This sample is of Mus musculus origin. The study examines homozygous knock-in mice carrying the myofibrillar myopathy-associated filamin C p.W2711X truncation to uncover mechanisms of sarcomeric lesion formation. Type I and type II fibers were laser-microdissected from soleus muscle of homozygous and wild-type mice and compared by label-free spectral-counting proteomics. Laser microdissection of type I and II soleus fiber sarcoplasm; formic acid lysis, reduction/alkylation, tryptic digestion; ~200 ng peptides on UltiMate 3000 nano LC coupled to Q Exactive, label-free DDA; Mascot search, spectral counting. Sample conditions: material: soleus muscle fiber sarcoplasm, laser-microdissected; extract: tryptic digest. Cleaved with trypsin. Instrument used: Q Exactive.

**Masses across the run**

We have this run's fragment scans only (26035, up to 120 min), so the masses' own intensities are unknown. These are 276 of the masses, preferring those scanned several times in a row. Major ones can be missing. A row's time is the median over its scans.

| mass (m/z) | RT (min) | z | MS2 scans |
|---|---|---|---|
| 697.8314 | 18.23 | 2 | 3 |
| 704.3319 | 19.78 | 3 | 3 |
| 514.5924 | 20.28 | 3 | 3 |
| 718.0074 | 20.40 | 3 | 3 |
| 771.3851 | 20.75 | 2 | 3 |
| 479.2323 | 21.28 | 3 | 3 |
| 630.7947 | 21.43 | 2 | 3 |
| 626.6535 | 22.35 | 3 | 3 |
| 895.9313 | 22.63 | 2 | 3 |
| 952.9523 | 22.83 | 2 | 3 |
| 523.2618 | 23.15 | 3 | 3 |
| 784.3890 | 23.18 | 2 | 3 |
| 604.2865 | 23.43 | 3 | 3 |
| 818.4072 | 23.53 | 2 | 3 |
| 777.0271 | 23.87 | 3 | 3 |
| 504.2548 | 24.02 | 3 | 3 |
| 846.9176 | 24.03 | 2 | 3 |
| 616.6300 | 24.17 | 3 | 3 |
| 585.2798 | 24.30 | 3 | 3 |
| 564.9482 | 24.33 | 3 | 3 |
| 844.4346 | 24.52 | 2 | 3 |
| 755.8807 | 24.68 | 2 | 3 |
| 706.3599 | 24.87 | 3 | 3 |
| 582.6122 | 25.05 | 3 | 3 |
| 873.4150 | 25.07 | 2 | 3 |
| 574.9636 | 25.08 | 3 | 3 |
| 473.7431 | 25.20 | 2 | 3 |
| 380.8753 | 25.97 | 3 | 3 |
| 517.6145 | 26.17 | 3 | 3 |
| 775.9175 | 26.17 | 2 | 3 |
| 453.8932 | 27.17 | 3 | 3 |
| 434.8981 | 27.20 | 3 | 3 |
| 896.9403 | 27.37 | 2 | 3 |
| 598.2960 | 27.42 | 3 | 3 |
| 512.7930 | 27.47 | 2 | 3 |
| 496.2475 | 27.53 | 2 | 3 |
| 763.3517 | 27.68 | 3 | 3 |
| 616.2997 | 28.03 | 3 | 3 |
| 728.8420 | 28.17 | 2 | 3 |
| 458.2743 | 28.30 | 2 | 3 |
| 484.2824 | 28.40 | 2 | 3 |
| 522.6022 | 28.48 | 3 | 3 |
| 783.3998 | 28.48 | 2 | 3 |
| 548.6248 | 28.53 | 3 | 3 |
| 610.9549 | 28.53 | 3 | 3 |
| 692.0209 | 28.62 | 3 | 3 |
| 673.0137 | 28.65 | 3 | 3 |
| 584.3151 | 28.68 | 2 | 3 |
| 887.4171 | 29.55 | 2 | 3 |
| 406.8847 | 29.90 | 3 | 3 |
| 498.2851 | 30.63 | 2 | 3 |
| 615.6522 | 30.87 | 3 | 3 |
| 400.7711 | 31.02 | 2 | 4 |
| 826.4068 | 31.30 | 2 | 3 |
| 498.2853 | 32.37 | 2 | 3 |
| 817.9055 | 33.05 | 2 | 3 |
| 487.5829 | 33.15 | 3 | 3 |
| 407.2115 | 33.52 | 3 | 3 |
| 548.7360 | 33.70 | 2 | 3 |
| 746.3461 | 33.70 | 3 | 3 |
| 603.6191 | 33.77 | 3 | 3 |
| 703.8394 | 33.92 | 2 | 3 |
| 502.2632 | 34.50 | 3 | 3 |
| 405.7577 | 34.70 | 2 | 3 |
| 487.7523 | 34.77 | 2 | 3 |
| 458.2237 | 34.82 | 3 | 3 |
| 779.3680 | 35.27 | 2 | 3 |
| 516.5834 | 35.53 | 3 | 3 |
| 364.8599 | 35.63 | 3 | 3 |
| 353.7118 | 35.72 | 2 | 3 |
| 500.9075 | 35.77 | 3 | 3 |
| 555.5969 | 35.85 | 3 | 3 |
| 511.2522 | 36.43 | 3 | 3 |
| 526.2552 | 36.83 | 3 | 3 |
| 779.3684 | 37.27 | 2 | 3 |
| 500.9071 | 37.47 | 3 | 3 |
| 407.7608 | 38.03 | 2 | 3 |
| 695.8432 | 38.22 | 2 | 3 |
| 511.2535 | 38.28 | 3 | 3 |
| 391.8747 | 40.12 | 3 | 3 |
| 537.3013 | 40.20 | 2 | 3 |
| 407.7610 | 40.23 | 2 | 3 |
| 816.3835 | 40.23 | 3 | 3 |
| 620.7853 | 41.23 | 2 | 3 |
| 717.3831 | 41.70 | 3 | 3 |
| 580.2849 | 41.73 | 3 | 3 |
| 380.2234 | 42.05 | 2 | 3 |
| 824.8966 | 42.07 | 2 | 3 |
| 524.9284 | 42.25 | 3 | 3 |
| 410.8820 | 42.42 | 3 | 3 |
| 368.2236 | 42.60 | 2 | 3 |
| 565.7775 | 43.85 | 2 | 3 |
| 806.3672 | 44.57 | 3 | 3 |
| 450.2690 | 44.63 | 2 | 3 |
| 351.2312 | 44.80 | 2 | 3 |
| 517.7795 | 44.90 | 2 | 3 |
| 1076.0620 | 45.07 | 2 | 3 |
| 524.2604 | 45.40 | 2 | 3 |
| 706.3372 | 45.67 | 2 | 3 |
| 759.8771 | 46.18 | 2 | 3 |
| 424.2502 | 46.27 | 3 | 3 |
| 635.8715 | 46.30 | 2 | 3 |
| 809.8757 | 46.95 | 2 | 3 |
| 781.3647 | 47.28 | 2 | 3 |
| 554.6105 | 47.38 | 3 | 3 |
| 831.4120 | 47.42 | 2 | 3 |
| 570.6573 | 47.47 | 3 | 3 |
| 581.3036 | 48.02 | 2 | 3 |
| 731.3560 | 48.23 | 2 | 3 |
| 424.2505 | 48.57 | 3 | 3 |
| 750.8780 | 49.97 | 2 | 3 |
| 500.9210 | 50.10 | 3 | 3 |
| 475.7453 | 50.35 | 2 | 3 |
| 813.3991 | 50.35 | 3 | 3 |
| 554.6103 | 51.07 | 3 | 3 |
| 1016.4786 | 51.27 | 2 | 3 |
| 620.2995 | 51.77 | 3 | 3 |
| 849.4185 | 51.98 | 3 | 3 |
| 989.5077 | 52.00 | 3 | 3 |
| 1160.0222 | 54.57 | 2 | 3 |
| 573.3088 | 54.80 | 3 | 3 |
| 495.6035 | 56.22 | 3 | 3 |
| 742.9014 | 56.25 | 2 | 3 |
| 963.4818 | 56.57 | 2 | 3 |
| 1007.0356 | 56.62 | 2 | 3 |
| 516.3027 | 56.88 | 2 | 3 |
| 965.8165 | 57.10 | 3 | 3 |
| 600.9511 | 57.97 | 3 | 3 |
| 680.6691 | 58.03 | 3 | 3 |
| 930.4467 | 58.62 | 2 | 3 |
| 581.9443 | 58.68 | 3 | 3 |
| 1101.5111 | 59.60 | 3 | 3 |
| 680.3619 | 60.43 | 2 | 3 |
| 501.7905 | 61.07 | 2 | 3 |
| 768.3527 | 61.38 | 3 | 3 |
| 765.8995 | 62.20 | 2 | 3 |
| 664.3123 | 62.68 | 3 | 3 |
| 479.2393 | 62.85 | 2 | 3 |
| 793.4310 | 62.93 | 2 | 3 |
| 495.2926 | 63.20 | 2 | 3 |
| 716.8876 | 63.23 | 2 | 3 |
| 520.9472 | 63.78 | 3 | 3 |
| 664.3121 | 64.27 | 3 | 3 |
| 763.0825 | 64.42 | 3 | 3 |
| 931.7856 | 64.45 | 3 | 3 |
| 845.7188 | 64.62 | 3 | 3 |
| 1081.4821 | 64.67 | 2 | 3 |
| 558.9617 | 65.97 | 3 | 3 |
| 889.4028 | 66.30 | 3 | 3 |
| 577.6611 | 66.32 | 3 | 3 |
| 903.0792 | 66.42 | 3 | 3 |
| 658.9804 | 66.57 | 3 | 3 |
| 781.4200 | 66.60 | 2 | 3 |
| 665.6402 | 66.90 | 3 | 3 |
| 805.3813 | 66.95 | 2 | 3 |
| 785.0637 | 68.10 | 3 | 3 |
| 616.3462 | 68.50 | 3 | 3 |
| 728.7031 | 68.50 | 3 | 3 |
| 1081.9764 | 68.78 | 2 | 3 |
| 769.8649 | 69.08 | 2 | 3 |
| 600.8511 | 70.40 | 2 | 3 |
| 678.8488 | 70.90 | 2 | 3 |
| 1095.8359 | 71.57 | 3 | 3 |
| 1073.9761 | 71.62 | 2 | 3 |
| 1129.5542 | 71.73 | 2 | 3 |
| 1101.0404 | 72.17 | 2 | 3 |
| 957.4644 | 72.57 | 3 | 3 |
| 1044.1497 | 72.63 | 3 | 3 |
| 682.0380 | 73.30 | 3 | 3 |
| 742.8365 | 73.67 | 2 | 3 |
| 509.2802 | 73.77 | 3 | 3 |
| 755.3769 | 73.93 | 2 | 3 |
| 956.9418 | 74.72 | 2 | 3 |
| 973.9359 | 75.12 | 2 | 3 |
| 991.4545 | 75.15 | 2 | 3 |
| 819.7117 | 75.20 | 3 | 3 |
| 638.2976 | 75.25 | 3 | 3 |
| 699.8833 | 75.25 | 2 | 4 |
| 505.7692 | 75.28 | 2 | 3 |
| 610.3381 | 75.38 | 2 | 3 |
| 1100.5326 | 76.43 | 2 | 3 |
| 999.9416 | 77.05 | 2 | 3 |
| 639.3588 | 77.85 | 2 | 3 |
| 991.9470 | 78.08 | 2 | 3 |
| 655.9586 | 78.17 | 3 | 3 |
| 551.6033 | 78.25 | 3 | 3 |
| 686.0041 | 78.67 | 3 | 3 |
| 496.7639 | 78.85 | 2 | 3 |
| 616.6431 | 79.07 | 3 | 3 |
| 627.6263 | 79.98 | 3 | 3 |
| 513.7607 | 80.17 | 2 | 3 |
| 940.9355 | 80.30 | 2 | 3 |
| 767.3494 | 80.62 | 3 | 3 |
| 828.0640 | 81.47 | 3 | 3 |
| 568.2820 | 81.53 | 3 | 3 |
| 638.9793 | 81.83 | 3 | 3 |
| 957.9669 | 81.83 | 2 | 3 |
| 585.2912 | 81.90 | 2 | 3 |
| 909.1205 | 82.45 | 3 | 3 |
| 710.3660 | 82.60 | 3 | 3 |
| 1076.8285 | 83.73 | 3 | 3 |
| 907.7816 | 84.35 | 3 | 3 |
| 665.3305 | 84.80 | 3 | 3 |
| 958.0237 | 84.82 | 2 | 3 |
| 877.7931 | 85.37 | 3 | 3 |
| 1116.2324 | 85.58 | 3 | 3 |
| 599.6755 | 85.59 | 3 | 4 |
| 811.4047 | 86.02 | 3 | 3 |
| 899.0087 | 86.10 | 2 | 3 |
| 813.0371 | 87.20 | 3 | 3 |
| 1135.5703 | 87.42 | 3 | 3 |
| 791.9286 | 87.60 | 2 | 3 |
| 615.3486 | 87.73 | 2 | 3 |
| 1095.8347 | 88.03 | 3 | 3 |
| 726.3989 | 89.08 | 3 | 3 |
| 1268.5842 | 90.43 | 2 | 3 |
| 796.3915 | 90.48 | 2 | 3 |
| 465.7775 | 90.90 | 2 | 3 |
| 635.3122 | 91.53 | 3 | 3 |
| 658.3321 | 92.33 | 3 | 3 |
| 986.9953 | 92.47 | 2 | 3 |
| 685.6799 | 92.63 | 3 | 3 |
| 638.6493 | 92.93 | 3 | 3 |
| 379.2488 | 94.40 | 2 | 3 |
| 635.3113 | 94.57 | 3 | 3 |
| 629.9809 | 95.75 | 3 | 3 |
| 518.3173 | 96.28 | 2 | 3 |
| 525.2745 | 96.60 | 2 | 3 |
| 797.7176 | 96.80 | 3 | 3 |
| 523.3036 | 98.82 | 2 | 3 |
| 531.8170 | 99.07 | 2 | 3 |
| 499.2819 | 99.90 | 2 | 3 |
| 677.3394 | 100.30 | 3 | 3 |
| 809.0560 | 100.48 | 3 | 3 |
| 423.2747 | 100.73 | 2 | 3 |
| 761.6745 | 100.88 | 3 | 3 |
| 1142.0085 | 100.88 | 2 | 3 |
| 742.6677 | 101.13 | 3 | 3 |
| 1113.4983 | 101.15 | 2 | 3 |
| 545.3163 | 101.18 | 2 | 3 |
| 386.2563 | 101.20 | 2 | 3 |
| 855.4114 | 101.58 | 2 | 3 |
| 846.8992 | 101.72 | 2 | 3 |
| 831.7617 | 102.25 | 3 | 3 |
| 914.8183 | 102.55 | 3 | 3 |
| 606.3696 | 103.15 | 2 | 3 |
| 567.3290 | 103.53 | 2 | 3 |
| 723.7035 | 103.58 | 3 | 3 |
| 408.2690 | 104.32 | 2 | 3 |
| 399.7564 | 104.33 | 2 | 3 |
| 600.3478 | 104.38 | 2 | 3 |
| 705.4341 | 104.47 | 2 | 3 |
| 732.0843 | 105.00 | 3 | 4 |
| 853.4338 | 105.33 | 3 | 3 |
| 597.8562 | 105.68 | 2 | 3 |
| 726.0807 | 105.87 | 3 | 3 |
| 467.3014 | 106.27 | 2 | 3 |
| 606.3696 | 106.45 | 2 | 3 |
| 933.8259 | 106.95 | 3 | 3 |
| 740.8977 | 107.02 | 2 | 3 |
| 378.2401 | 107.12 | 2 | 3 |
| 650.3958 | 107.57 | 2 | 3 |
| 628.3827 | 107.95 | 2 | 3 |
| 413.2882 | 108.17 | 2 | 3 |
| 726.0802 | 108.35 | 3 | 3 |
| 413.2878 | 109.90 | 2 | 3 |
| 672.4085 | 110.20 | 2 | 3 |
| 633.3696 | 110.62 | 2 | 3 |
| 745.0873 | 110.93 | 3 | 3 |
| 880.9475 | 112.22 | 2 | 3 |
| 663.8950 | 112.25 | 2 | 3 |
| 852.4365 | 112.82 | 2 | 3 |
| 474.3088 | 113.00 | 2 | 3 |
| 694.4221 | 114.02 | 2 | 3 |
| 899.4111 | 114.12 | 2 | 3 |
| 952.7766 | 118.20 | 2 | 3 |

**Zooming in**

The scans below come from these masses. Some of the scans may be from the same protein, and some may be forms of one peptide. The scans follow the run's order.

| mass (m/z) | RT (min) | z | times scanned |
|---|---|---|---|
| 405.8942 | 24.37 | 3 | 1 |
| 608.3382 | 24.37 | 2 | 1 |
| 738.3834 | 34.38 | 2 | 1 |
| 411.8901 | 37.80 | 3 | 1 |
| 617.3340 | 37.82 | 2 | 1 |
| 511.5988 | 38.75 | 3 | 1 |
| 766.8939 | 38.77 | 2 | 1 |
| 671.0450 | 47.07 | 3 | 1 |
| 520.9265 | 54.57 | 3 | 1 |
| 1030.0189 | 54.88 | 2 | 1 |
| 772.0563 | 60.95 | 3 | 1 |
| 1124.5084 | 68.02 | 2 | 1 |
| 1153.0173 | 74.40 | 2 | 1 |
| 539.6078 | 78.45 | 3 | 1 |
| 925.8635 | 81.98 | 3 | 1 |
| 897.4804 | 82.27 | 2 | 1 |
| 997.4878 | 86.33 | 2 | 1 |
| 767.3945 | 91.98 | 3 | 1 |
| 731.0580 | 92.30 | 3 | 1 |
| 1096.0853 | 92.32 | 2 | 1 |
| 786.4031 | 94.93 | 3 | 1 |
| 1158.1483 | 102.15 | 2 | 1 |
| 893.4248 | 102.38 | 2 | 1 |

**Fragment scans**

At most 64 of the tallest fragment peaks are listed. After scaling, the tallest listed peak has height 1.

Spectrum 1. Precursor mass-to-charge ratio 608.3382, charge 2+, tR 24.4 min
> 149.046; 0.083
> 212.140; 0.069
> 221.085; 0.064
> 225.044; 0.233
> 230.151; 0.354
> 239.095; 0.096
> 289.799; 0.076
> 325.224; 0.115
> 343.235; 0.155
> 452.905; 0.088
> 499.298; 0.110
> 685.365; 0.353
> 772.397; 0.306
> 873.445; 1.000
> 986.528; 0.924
Fragment assignments:
- 499.298: y5
- 685.365: y7 +GE
- 772.397: y8 +S
- 873.445: y9 +T
- 986.528: y10 +L
- 230.151: b2 +TK
- 343.235: b3 +L
- 212.140: b2-H2O
- 325.224: b3-H2O
Likeliest peptide: TKLTSGEAPGVR (very likely, 90%)

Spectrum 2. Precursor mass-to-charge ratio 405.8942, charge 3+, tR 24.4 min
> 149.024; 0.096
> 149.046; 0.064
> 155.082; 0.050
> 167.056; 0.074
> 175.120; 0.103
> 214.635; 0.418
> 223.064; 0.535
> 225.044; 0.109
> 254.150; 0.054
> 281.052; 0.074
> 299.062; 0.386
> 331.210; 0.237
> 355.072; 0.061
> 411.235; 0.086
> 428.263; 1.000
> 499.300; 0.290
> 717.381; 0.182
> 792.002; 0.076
Fragment assignments:
- 175.120: y1 +R
- 331.210: y3 +GV
- 428.263: y4 +P
- 214.635: y4 2+
- 499.300: y5 +A
- 717.381: b7
- 411.235: y4-NH3
- 155.082: int PG
- 254.150: int PGV
Likeliest peptide: TKLTSGEAPGVR (very likely, 90%)

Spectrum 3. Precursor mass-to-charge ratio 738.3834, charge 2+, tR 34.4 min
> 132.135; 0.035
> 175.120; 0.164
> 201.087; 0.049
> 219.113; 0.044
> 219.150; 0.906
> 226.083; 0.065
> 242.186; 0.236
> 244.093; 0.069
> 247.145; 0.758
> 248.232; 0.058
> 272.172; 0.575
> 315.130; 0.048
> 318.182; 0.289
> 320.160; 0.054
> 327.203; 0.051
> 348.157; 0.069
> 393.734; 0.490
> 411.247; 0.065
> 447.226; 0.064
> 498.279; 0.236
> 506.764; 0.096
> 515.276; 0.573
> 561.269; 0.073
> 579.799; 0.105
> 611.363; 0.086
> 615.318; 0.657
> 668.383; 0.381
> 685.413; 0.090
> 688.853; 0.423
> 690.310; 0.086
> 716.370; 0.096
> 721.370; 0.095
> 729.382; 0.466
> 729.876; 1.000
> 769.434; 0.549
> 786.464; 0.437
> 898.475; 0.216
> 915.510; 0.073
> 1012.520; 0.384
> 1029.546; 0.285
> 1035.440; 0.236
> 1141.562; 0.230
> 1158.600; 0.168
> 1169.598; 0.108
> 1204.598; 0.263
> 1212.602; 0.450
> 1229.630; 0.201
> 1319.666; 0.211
Fragment assignments:
- 175.120: y1 +R
- 272.172: y2 +P
- 685.413: y6
- 786.464: y7 +T
- 393.734: y7 2+
- 915.510: y8 +E
- 1029.546: y9 +N
- 515.276: y9 2+
- 1158.600: y10 +E
- 579.799: y10 2+
- 1229.630: y11 +A
- 615.318: y11 2+
- 688.853: y12 2+ +F
- 247.145: b2 +VF
- 318.182: b3 +A
- 447.226: b4 +E
- 561.269: b5 +N
- 690.310: b6 +E
- 1204.598: b11
- 411.247: y3-NH3
- 498.279: y4-NH3
- 611.363: y5-NH3
- 668.383: y6-NH3
- 769.434: y7-NH3
- 898.475: y8-NH3
- 1012.520: y9-NH3
- 506.764: y9-NH3 2+
- 1141.562: y10-NH3
- 1212.602: y11-NH3
- 219.150: a2
- 729.382: precursor-H2O 2+
- 729.876: precursor-NH3 2+
- 201.087: int AE
- 219.113: int FA
- 226.083: int EN-H2O
- 244.093: int EN
- 315.130: int AEN
- 348.157: int FAE
Likeliest peptide: VFAENETGLSRPR (near certain, 99%)

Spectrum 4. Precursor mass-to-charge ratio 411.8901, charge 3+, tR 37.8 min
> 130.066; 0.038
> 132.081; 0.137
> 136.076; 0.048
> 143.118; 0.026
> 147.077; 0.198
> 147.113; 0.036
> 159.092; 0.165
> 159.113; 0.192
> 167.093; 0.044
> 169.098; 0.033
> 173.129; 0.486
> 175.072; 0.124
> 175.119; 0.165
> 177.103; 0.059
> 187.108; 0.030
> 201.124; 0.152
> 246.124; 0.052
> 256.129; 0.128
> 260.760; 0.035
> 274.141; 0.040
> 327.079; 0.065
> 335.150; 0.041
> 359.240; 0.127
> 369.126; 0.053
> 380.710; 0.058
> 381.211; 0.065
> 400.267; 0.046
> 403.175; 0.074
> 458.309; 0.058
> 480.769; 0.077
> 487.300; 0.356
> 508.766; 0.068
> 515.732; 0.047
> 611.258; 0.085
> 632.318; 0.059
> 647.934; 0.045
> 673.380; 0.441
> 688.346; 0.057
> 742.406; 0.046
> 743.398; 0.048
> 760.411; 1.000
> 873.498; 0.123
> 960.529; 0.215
Fragment assignments:
- 147.113: y1 +K
- 400.267: y3 +RP
- 487.300: y4 +S
- 673.380: y5 +W
- 760.411: y6 +S
- 380.710: y6 2+
- 873.498: y7 +L
- 960.529: y8 +S
- 480.769: y8 2+
- 175.072: b2 +SS
- 274.141: b3 +V
- 742.406: y6-H2O
- 256.129: b3-H2O
- 147.077: a2
- 159.113: int SV-CO
- 169.098: int SV-H2O
- 173.129: int SL-CO
- 187.108: int SV
- 201.124: int SL
- 159.092: imm. W
Likeliest peptide: SSVSLSWSRPK (near certain, 99%)

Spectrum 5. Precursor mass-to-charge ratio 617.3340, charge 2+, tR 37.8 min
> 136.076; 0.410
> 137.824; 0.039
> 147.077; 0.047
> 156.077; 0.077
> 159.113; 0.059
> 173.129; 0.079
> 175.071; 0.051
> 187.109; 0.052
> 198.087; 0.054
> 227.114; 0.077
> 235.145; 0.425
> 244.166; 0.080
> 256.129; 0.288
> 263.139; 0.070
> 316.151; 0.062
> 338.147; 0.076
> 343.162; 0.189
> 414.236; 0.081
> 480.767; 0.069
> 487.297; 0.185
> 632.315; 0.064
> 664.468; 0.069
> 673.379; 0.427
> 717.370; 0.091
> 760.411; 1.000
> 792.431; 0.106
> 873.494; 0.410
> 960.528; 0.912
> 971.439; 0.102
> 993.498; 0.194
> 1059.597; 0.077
Same neutral mass as scan 4, at another charge and at about the same time. Shared peaks include scan 4's b2, y4, y5, y6, y7, y8 and y8 2+.
Fragment assignments:
- 244.166: y2 +PK
- 487.297: y4 +SR
- 673.379: y5 +W
- 760.411: y6 +S
- 873.494: y7 +L
- 960.528: y8 +S
- 480.767: y8 2+
- 1059.597: y9 +V
- 175.071: b2 +SS
- 256.129: b3-H2O
- 343.162: b4-H2O
- 147.077: a2
- 159.113: int SV-CO
- 187.109: int SV
Likeliest peptide: SSVSLSWSRPK (near certain, 99%)

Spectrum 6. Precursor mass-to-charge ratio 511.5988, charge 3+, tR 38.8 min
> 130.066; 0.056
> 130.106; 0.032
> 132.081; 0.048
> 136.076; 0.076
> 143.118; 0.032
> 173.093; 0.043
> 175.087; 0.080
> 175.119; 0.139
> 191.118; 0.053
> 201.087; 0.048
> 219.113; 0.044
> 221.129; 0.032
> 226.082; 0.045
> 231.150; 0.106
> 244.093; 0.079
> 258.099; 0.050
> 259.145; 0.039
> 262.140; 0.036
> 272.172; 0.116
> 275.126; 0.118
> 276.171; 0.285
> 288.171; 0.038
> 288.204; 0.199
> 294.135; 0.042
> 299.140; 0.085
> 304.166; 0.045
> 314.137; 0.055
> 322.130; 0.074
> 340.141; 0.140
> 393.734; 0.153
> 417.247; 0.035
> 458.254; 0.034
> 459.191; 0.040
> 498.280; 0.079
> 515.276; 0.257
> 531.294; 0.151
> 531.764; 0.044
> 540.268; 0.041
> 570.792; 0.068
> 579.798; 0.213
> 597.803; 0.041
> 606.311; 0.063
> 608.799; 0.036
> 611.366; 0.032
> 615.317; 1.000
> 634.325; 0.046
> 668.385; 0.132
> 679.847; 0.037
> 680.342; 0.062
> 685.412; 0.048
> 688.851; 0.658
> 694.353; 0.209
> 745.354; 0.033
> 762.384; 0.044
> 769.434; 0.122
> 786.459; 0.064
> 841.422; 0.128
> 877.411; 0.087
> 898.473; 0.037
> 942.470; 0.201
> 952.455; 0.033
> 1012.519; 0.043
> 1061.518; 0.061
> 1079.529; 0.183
Compared with scan 3, this peptide measures about 57.02 Da heavier. Recurring here: scan 3's y2, y6, y7, y7 2+, y9 2+, y10 2+, y11 2+ and y12 2+. Moved by the same mass: scan 3's b2 to 304.166.
Fragment assignments:
- 175.119: y1 +R
- 272.172: y2 +P
- 685.412: y6
- 786.459: y7 +T
- 393.734: y7 2+
- 458.254: y8 2+ +E
- 515.276: y9 2+ +N
- 579.798: y10 2+ +E
- 615.317: y11 2+ +A
- 688.851: y12 2+ +F
- 304.166: b2 +(cam)-VF
- 498.280: y4-NH3
- 611.366: y5-NH3
- 668.385: y6-NH3
- 769.434: y7-NH3
- 898.473: y8-NH3
- 1012.519: y9-NH3
- 570.792: y10-H2O 2+
- 606.311: y11-H2O 2+
- 680.342: y12-NH3 2+
- 276.171: a2
- 173.093: int AE-CO
- 191.118: int FA-CO
- 201.087: int AE
- 219.113: int FA
- 226.082: int EN-H2O
- 244.093: int EN
Likeliest peptide: (cam)-VFAENETGLSRPR (very likely, 90%)

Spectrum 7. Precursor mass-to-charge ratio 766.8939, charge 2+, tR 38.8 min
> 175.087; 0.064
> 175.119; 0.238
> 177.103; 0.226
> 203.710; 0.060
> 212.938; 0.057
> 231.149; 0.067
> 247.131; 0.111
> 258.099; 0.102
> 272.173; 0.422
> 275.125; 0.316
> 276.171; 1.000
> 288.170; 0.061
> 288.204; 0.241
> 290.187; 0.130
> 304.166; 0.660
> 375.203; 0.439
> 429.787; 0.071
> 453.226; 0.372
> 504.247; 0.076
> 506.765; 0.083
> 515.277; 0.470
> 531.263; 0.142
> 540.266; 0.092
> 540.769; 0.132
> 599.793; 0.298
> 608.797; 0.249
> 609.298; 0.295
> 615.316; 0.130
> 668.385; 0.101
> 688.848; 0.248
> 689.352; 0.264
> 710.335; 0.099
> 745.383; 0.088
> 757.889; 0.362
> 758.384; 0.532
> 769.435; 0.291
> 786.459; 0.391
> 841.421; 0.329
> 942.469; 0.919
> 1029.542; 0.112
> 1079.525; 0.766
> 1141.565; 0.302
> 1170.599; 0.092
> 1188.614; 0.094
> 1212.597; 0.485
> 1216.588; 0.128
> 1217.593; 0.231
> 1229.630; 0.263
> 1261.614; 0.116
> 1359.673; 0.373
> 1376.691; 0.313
The same neutral mass as scan 6, in a different charge state and at about the same time. The peaks in common include that scan's b2, y1, y2, y7, y9 2+, y11 2+ and y12 2+.
Fragment assignments:
- 175.119: y1 +R
- 272.173: y2 +P
- 786.459: y7
- 1029.542: y9 +NE
- 515.277: y9 2+
- 1229.630: y11 +AE
- 615.316: y11 2+
- 1376.691: y12 +F
- 688.848: y12 2+
- 304.166: b2 +(cam)-VF
- 375.203: b3 +A
- 504.247: b4 +E
- 1261.614: b11
- 668.385: y6-NH3
- 769.435: y7-NH3
- 506.765: y9-NH3 2+
- 1141.565: y10-NH3
- 1212.597: y11-NH3
- 1359.673: y12-NH3
- 276.171: a2
- 757.889: precursor-H2O 2+
- 758.384: precursor-NH3 2+
- 689.352: y12 2+ M+1
Likeliest peptide: (cam)-VFAENETGLSRPR (very likely, 90%)

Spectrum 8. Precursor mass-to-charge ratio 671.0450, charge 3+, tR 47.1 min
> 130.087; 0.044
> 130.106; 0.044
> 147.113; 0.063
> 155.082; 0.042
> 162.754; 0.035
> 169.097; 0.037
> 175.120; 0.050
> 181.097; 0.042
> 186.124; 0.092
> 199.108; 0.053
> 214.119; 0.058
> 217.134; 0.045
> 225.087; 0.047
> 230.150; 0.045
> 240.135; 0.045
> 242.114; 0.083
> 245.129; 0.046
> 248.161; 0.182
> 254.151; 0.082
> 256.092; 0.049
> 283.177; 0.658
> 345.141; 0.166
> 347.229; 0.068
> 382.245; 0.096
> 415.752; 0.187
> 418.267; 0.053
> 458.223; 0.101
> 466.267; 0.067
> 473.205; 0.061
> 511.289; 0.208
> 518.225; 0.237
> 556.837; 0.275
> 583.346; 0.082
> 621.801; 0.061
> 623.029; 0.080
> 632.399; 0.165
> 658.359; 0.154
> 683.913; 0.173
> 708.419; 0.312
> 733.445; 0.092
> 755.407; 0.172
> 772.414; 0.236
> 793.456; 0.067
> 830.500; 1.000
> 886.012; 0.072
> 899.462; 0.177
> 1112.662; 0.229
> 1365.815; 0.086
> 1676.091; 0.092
Fragment assignments:
- 147.113: y1 +K
- 248.161: y2 +T
- 347.229: y3 +V
- 418.267: y4 +A
- 632.399: y6 +IT
- 733.445: y7 +T
- 830.500: y8 +P
- 415.752: y8 2+
- 1112.662: y11 +PGK
- 556.837: y11 2+
- 1365.815: y14 +PGV
- 623.029: y18 3+
- 242.114: b2 +(cam)-SP
- 518.225: b4 +FE
- 899.462: b8
- 130.087: y1-NH3
- 230.150: y2-H2O
- 214.119: a2
- 155.082: int PG
- 181.097: int PT-H2O
- 186.124: int GK
- 199.108: int PT
- 217.134: int PF-CO
- 245.129: int PF
- 254.151: int PGV
- 283.177: int KPG
- 382.245: int KPGV
- 583.346: int PTITAV
Likeliest peptide: (cam)-SPFEKPGVPGKPTITAVTK (likely, 70%)

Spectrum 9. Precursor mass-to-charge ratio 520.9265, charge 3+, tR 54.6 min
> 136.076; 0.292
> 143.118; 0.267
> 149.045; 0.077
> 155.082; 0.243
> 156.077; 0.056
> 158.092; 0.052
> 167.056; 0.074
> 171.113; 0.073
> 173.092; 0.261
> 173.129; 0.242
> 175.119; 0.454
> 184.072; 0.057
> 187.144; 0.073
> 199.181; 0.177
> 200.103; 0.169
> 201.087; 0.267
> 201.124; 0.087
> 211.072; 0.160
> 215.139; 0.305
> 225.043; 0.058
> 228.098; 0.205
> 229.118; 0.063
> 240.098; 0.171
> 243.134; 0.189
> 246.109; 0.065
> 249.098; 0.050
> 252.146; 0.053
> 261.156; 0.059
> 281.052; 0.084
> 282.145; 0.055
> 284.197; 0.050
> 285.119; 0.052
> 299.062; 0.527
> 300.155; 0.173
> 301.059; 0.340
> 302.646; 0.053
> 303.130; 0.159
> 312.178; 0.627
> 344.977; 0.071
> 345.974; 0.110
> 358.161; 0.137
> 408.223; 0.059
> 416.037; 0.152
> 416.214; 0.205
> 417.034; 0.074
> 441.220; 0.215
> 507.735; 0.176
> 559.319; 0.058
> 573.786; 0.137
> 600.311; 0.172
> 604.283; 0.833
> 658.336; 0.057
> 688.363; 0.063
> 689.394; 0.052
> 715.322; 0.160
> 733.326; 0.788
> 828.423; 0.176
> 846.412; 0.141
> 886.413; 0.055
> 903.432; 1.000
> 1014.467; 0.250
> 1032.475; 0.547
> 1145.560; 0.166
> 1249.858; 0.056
Fragment assignments:
- 175.119: y1 +R
- 312.178: y2 +H
- 441.220: y3 +E
- 604.283: y4 +Y
- 302.646: y4 2+
- 733.326: y5 +E
- 846.412: y6 +L
- 903.432: y7 +G
- 1032.475: y8 +E
- 1145.560: y9 +I
- 246.109: b2 +(cam)-ST
- 303.130: b3 +G
- 416.214: b4 +L
- 658.336: b6 +IE
- 158.092: y1-NH3
- 715.322: y5-H2O
- 358.161: y5-H2O 2+
- 886.413: y7-NH3
- 1014.467: y8-H2O
- 507.735: y8-H2O 2+
- 228.098: b2-H2O
- 285.119: b3-H2O
- 143.118: int GL-CO
- 171.113: int GL
- 215.139: int IE-CO
- 243.134: int IE
- 282.145: int IEG-H2O
- 284.197: int GLI
- 300.155: int IEG
- 136.076: imm. Y
Likeliest peptide: (cam)-STGLIEGLEYEHR (likely, 75%)

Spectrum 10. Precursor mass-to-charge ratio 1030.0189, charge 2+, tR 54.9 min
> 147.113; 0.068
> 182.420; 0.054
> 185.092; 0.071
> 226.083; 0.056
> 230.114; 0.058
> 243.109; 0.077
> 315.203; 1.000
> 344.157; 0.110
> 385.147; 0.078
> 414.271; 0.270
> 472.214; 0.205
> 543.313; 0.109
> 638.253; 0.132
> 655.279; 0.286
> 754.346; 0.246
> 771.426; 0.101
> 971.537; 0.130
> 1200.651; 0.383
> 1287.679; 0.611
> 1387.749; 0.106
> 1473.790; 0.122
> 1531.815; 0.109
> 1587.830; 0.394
Fragment assignments:
- 147.113: y1 +K
- 315.203: y3 +PA
- 414.271: y4 +V
- 543.313: y5 +E
- 771.426: y7 +EV
- 971.537: y9 +SL
- 1200.651: y12 +GTA
- 1287.679: y13 +S
- 1473.790: y15 +SV
- 1587.830: y17 +GG
- 230.114: b2 +(cam)-AT
- 344.157: b3 +N
- 472.214: b4 +Q
- 655.279: b7-H2O
- 754.346: b8-H2O
- 243.109: int NQ
Likeliest peptide: (cam)-ATNQGGSVSGTASLEVEVPAK (likely, 70%)

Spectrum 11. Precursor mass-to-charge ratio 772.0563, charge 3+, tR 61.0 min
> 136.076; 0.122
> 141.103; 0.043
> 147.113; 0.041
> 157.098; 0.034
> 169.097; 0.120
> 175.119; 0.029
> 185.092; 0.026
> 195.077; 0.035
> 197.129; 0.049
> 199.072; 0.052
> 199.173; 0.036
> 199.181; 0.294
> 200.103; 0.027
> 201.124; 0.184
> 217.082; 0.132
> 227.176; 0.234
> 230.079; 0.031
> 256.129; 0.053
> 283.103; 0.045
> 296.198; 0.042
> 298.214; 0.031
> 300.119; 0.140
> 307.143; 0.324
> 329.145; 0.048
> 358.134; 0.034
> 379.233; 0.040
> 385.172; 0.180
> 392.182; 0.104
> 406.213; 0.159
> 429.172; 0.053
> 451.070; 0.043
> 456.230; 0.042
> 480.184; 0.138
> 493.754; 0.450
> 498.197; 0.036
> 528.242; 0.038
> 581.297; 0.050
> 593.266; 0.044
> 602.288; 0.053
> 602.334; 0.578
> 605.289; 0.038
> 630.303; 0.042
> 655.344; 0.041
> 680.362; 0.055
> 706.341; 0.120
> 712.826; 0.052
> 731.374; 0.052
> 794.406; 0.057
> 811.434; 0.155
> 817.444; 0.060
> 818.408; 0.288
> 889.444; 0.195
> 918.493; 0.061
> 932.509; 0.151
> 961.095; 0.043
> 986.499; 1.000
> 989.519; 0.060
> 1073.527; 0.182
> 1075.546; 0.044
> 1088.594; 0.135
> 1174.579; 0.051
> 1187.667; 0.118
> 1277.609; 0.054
Fragment assignments:
- 147.113: y1 +K
- 307.143: y2 +C(cam)
- 406.213: y3 +V
- 602.334: y5 +PV
- 731.374: y6 +E
- 818.408: y7 +S
- 889.444: y8 +A
- 986.499: y9 +P
- 493.754: y9 2+
- 1073.527: y10 +S
- 1174.579: y11 +T
- 227.176: b2 +II
- 298.214: b3 +A
- 655.344: b6 +QND
- 811.434: b8 +VG
- 794.406: b8-NH3
- 199.181: a2
- 141.103: int PA-CO
- 157.098: int VG
- 169.097: int PA
- 185.092: int SP
- 197.129: int PV
- 199.072: int SE-H2O
- 200.103: int AQ
- 201.124: int LS
- 217.082: int SE
- 230.079: int ND
- 256.129: int SPA
- 296.198: int PVV
- 329.145: int NDV
- 358.134: int QND
- 385.172: int PASE
- 429.172: int AQND
- 456.230: int PVVC(cam)
- 581.297: int PASEPV
Likeliest peptide: IIAQNDVGLSETSPASEPVVC(cam)K (near certain, 99%)

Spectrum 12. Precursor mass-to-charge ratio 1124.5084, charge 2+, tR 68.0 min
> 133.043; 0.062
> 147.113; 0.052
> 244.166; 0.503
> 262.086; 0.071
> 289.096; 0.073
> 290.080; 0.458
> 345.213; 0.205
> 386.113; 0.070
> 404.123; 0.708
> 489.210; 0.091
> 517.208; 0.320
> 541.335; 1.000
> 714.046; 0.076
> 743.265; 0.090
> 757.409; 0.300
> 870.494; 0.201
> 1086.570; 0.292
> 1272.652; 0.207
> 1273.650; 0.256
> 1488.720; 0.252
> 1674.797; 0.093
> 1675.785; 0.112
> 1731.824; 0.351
Fragment assignments:
- 147.113: y1 +K
- 244.166: y2 +P
- 345.213: y3 +T
- 541.335: y5 +PV
- 757.409: y7 +SE
- 870.494: y8 +I
- 1086.570: y10 +SE
- 1272.652: y11 +W
- 1488.720: y13 +SE
- 1674.797: y15 +GE
- 290.080: b2 +C(cam)E
- 404.123: b3 +N
- 517.208: b4 +L
- 386.113: b3-H2O
- 743.265: b7-NH3
- 133.043: a1
- 262.086: a2
- 489.210: a4
- 1273.650: y11 M+1
Likeliest peptide: C(cam)ENLGGESEWSEISEPVTPK (near certain, 99%)

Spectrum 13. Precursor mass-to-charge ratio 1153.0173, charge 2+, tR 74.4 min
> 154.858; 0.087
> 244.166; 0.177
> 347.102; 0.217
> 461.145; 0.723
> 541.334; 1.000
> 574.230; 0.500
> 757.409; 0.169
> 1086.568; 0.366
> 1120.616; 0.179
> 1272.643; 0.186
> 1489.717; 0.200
Fragment assignments:
- 244.166: y2 +PK
- 541.334: y5 +PVT
- 757.409: y7 +SE
- 1086.568: y10 +SEI
- 1272.643: y11 +W
- 347.102: b2 +(cam)-C(cam)E
- 461.145: b3 +N
- 574.230: b4 +L
Likeliest peptide: (cam)-C(cam)ENLGGESEWSEISEPVTPK (toss-up, 40%)

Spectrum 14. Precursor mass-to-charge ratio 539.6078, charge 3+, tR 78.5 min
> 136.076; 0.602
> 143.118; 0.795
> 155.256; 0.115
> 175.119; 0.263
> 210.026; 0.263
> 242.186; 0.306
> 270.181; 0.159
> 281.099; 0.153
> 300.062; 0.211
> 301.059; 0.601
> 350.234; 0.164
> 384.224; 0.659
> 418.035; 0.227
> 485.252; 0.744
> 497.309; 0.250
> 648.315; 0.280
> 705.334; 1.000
Fragment assignments:
- 175.119: y1 +R
- 485.252: y3 +YF
- 648.315: y4 +Y
- 705.334: y5 +G
- 270.181: b2 +(cam)-IV
- 384.224: b3 +N
- 497.309: b4 +L
- 143.118: a1
- 242.186: a2
- 136.076: imm. Y
Likeliest peptide: (cam)-IVNLTENAGYYFR (likely, 75%)

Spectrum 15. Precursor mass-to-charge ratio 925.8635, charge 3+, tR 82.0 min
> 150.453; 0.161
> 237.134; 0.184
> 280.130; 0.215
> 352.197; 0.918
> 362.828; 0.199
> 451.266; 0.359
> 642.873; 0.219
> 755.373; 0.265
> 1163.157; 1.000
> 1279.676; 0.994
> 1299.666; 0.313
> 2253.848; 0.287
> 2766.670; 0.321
Fragment assignments:
- 755.373: y7
- 1279.676: y12
- 1163.157: y22 2+
- 352.197: b3 +TIH
- 451.266: b4 +V
- 642.873: b12 2+
- 237.134: int HV
Likeliest peptide: TIHVPAGRPIELVIPITGRPPPTASW (toss-up, 60%)

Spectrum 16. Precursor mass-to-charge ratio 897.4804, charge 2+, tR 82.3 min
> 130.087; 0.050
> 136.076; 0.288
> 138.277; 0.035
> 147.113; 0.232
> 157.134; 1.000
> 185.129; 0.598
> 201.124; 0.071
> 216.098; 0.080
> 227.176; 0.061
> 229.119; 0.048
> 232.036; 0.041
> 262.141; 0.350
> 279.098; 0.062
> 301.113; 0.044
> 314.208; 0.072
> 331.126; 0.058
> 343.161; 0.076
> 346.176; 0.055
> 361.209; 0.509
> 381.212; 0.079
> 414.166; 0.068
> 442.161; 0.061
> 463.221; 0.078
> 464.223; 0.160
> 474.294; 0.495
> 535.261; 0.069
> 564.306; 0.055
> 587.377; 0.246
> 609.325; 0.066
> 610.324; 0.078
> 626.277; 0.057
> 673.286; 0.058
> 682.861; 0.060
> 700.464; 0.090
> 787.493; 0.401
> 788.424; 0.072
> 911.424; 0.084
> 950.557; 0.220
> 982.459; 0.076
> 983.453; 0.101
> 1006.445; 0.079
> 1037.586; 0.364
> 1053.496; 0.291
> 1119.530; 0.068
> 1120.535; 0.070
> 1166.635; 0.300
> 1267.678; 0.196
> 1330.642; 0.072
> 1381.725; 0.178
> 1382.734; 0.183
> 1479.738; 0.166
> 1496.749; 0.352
Fragment assignments:
- 147.113: y1 +K
- 262.141: y2 +D
- 361.209: y3 +V
- 474.294: y4 +I
- 587.377: y5 +L
- 700.464: y6 +L
- 787.493: y7 +S
- 950.557: y8 +Y
- 1037.586: y9 +S
- 1166.635: y10 +E
- 1267.678: y11 +T
- 1381.725: y12 +N
- 1496.749: y13 +D
- 185.129: b2 +AI
- 130.087: y1-NH3
- 1479.738: y13-NH3
- 610.324: b6-H2O
- 157.134: a2
- 201.124: int SL
- 216.098: int NT
- 227.176: int II
- 229.119: int ID
- 314.208: int SLL
- 331.126: int DNT
- 343.161: int IDN
- 136.076: imm. Y
- 1382.734: y12 M+1
Likeliest peptide: AIIDNTESYSLLIVDK (near certain, 99%)

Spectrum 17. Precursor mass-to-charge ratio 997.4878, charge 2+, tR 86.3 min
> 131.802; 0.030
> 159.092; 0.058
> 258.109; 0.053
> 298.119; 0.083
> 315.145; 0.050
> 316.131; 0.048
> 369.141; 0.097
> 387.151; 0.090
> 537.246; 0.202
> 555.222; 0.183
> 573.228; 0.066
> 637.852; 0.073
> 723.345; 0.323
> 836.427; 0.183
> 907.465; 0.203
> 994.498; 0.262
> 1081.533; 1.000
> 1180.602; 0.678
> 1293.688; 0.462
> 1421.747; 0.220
Fragment assignments:
- 537.246: y4
- 723.345: y6 +SV
- 836.427: y7 +I
- 907.465: y8 +A
- 994.498: y9 +S
- 1081.533: y10 +S
- 1180.602: y11 +V
- 1293.688: y12 +L
- 1421.747: y13 +Q
- 258.109: b3 +EGA
- 387.151: b4 +E
- 573.228: b5 +W
- 369.141: b4-H2O
- 555.222: b5-H2O
- 298.119: int EW-H2O
- 315.145: int WQ
- 316.131: int EW
- 159.092: imm. W
Likeliest peptide: EGAEWQLVSSAISVTTC(cam)R (near certain, 99%)

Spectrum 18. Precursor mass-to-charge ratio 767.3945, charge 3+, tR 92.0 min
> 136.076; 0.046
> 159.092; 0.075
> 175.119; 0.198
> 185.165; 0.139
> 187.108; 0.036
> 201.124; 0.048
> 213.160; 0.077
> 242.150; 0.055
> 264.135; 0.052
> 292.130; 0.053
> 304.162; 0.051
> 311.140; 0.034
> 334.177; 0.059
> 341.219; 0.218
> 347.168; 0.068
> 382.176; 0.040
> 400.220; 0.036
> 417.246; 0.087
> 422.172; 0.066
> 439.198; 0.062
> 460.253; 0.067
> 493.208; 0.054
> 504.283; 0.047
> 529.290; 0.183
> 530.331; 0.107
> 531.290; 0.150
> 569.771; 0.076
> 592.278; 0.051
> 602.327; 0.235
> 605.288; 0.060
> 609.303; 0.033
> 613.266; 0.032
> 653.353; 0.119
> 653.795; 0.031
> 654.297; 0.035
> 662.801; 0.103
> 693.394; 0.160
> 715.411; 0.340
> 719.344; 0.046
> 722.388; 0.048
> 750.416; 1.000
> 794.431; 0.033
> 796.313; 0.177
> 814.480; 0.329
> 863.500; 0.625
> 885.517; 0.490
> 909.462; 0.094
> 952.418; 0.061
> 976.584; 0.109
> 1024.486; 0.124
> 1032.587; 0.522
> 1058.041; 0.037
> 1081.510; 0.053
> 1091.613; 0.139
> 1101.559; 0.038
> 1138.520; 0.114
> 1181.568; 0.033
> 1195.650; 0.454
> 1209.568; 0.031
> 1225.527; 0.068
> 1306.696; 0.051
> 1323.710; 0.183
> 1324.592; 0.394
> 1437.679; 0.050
Fragment assignments:
- 175.119: y1 +R
- 304.162: y2 +E
- 417.246: y3 +L
- 530.331: y4 +I
- 693.394: y5 +Y
- 750.416: y6 +G
- 863.500: y7 +L
- 976.584: y8 +I
- 1091.613: y9 +D
- 187.108: b2 +VS
- 529.290: b4 +WR
- 794.431: b7 +PPA
- 909.462: b8 +D
- 1024.486: b9 +D
- 1081.510: b10 +G
- 1138.520: b11 +G
- 569.771: b11 2+
- 1209.568: b12 +A
- 605.288: b12 2+
- 1324.592: b13 +D
- 662.801: b13 2+
- 1437.679: b14 +I
- 719.344: b14 2+
- 400.220: y3-NH3
- 653.795: b13-H2O 2+
- 1181.568: a12
- 334.177: int LGY
- 136.076: imm. Y
- 159.092: imm. W
- 654.297: b13-H2O 2+ M+1
Likeliest peptide: VSWRPPADDGGADILGYILER (near certain, 99%)

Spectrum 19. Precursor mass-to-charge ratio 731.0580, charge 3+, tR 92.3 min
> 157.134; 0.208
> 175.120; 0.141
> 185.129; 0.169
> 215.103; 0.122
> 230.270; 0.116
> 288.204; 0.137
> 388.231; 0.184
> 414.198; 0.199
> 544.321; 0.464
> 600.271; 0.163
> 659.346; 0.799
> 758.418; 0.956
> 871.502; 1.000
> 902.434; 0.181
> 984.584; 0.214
Fragment assignments:
- 175.120: y1 +R
- 388.231: y3 +VN
- 544.321: y4 +K(fo)
- 659.346: y5 +D
- 758.418: y6 +V
- 871.502: y7 +I
- 984.584: y8 +L
- 185.129: b2 +AI
- 157.134: a2
- 215.103: int VD
Likeliest peptide: AIIDNTESYSLLIVDK(fo)VNR (toss-up, 40%)

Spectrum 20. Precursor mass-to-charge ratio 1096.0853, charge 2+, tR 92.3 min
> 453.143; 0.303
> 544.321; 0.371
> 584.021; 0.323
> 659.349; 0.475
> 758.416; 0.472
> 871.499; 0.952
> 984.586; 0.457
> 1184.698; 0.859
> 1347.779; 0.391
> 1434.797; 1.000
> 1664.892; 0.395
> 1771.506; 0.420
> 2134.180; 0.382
Against scan 16, the neutral mass is about 397.21 Da heavier. Moved by the same mass: scan 16's y1 to 544.321 (y4 here), y2 to 659.349 (y5 here), y3 to 758.416 (y6 here), y4 to 871.499 (y7 here), y5 to 984.586 (y8 here).
Fragment assignments:
- 544.321: y4
- 659.349: y5 +D
- 758.416: y6 +V
- 871.499: y7 +I
- 984.586: y8 +L
- 1184.698: y10 +SL
- 1434.797: y12 +SY
- 1664.892: y14 +TE
Likeliest peptide: AIIDNTESYSLLIVDK(fo)VNR (very likely, 90%)

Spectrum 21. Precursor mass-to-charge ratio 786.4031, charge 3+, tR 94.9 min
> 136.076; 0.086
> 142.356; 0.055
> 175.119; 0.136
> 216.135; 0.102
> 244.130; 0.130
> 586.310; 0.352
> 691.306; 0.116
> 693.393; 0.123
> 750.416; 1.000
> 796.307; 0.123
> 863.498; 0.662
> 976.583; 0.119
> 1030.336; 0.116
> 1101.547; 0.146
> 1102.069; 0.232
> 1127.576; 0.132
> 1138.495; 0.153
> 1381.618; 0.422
Fragment assignments:
- 175.119: y1 +R
- 693.393: y5
- 750.416: y6 +G
- 863.498: y7 +L
- 976.583: y8 +I
- 244.130: b2 +(cam)-VS
- 586.310: b4 +WR
- 1381.618: b13
- 691.306: b13 2+
- 216.135: a2
- 136.076: imm. Y
Likeliest peptide: (cam)-VSWRPPADDGGADILGYILER (long shot, 35%)

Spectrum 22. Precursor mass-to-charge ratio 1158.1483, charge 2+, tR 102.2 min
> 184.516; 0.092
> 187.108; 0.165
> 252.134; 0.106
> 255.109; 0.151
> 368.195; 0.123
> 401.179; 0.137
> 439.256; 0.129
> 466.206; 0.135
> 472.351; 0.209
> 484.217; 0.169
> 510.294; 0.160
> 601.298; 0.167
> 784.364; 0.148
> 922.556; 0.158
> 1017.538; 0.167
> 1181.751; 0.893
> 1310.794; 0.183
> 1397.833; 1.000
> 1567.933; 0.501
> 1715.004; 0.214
Fragment assignments:
- 472.351: y4
- 1181.751: y11
- 1310.794: y12 +E
- 1397.833: y13 +S
- 1567.933: y15 +GI
- 1715.004: y16 +F
- 187.108: b2 +VS
- 601.298: b6
- 368.195: b4-H2O
- 401.179: int SAQN
- 439.256: int PLEV
- 510.294: int PLEVA
Likeliest peptide: VSAQNTFGISEPLEVASIVIIK (very likely, 90%)

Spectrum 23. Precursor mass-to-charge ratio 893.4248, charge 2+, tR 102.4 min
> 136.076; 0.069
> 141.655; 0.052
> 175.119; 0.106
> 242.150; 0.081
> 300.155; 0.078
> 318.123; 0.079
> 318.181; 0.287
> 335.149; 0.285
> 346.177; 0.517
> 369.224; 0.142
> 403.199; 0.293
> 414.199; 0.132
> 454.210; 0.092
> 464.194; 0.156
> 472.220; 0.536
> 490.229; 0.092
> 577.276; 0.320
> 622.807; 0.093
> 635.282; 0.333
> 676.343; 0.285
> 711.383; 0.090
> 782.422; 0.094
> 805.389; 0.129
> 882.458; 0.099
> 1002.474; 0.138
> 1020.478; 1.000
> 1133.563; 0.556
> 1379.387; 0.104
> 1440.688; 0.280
Fragment assignments:
- 175.119: y1 +R
- 335.149: y2 +C(cam)
- 464.194: y3 +E
- 577.276: y4 +I
- 676.343: y5 +V
- 805.389: y6 +E
- 1020.478: y8 +QS
- 1133.563: y9 +L
- 1440.688: y12 +GSY
- 346.177: b3 +(fo)-FGI
- 403.199: b4 +G
- 490.229: b5 +S
- 318.123: y2-NH3
- 1002.474: y8-H2O
- 472.220: b5-H2O
- 635.282: b6-H2O
- 318.181: a3
- 242.150: int LQ
- 136.076: imm. Y
Likeliest peptide: (fo)-FGIGSYLQSEVIEC(cam)R (very likely, 90%)

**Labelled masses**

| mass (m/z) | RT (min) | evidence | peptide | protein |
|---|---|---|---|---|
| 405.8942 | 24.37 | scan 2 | TKLTSGEAPGVR | Ttn |
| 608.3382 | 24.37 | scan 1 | TKLTSGEAPGVR | Ttn |
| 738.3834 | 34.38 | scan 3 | VFAENETGLSRPR | Ttn |
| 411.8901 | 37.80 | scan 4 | SSVSLSWSRPK | Ttn |
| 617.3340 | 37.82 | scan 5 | SSVSLSWSRPK | Ttn |
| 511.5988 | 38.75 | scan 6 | (cam)-VFAENETGLSRPR | Ttn |
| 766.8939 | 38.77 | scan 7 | (cam)-VFAENETGLSRPR | Ttn |
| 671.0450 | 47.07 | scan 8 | (cam)-SPFEKPGVPGKPTITAVTK (uncertain) | Ttn, if the peptide is right |
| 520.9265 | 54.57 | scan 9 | (cam)-STGLIEGLEYEHR (uncertain) | Ttn, if the peptide is right |
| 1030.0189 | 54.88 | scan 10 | (cam)-ATNQGGSVSGTASLEVEVPAK (uncertain) | Ttn, if the peptide is right |
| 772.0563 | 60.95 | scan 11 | IIAQNDVGLSETSPASEPVVC(cam)K | Ttn |
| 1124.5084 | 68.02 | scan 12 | C(cam)ENLGGESEWSEISEPVTPK | Ttn |
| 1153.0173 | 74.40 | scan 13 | (cam)-C(cam)ENLGGESEWSEISEPVTPK (only a guess) | Ttn, if the peptide is right |
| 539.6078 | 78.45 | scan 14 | (cam)-IVNLTENAGYYFR (uncertain) | Ttn, if the peptide is right |
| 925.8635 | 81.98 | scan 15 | TIHVPAGRPIELVIPITGRPPPTASW (uncertain) | Ttn, if the peptide is right |
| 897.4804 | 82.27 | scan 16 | AIIDNTESYSLLIVDK | Ttn |
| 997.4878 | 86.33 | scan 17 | EGAEWQLVSSAISVTTC(cam)R | Ttn |
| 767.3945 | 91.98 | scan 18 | VSWRPPADDGGADILGYILER | Ttn |
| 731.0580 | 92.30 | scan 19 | AIIDNTESYSLLIVDK(fo)VNR (only a guess) | Ttn, if the peptide is right |
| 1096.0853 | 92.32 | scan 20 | AIIDNTESYSLLIVDK(fo)VNR | Ttn |
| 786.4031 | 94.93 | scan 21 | (cam)-VSWRPPADDGGADILGYILER (only a guess) | Ttn, if the peptide is right |
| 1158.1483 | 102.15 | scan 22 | VSAQNTFGISEPLEVASIVIIK | Ttn |
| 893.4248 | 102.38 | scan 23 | (fo)-FGIGSYLQSEVIEC(cam)R | Ttn |

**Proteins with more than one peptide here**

- Scans 1, 2, 3, 4, 5, 6, 7, 11, 12, 16, 17, 18, 20, 22 and 23: 11 peptides of Titin (Ttn, A2ASS6). These scans cover residues 31280-31298, 31701-31715, 32036-32056, 32133-32143, 32193-32214, 32294-32306, 32314-32325, 32556-32573, 32587-32608 and 32690-32709 of its 35213 residues. Scans 8, 9, 10, 13, 14, 15, 19 and 21 may belong here too.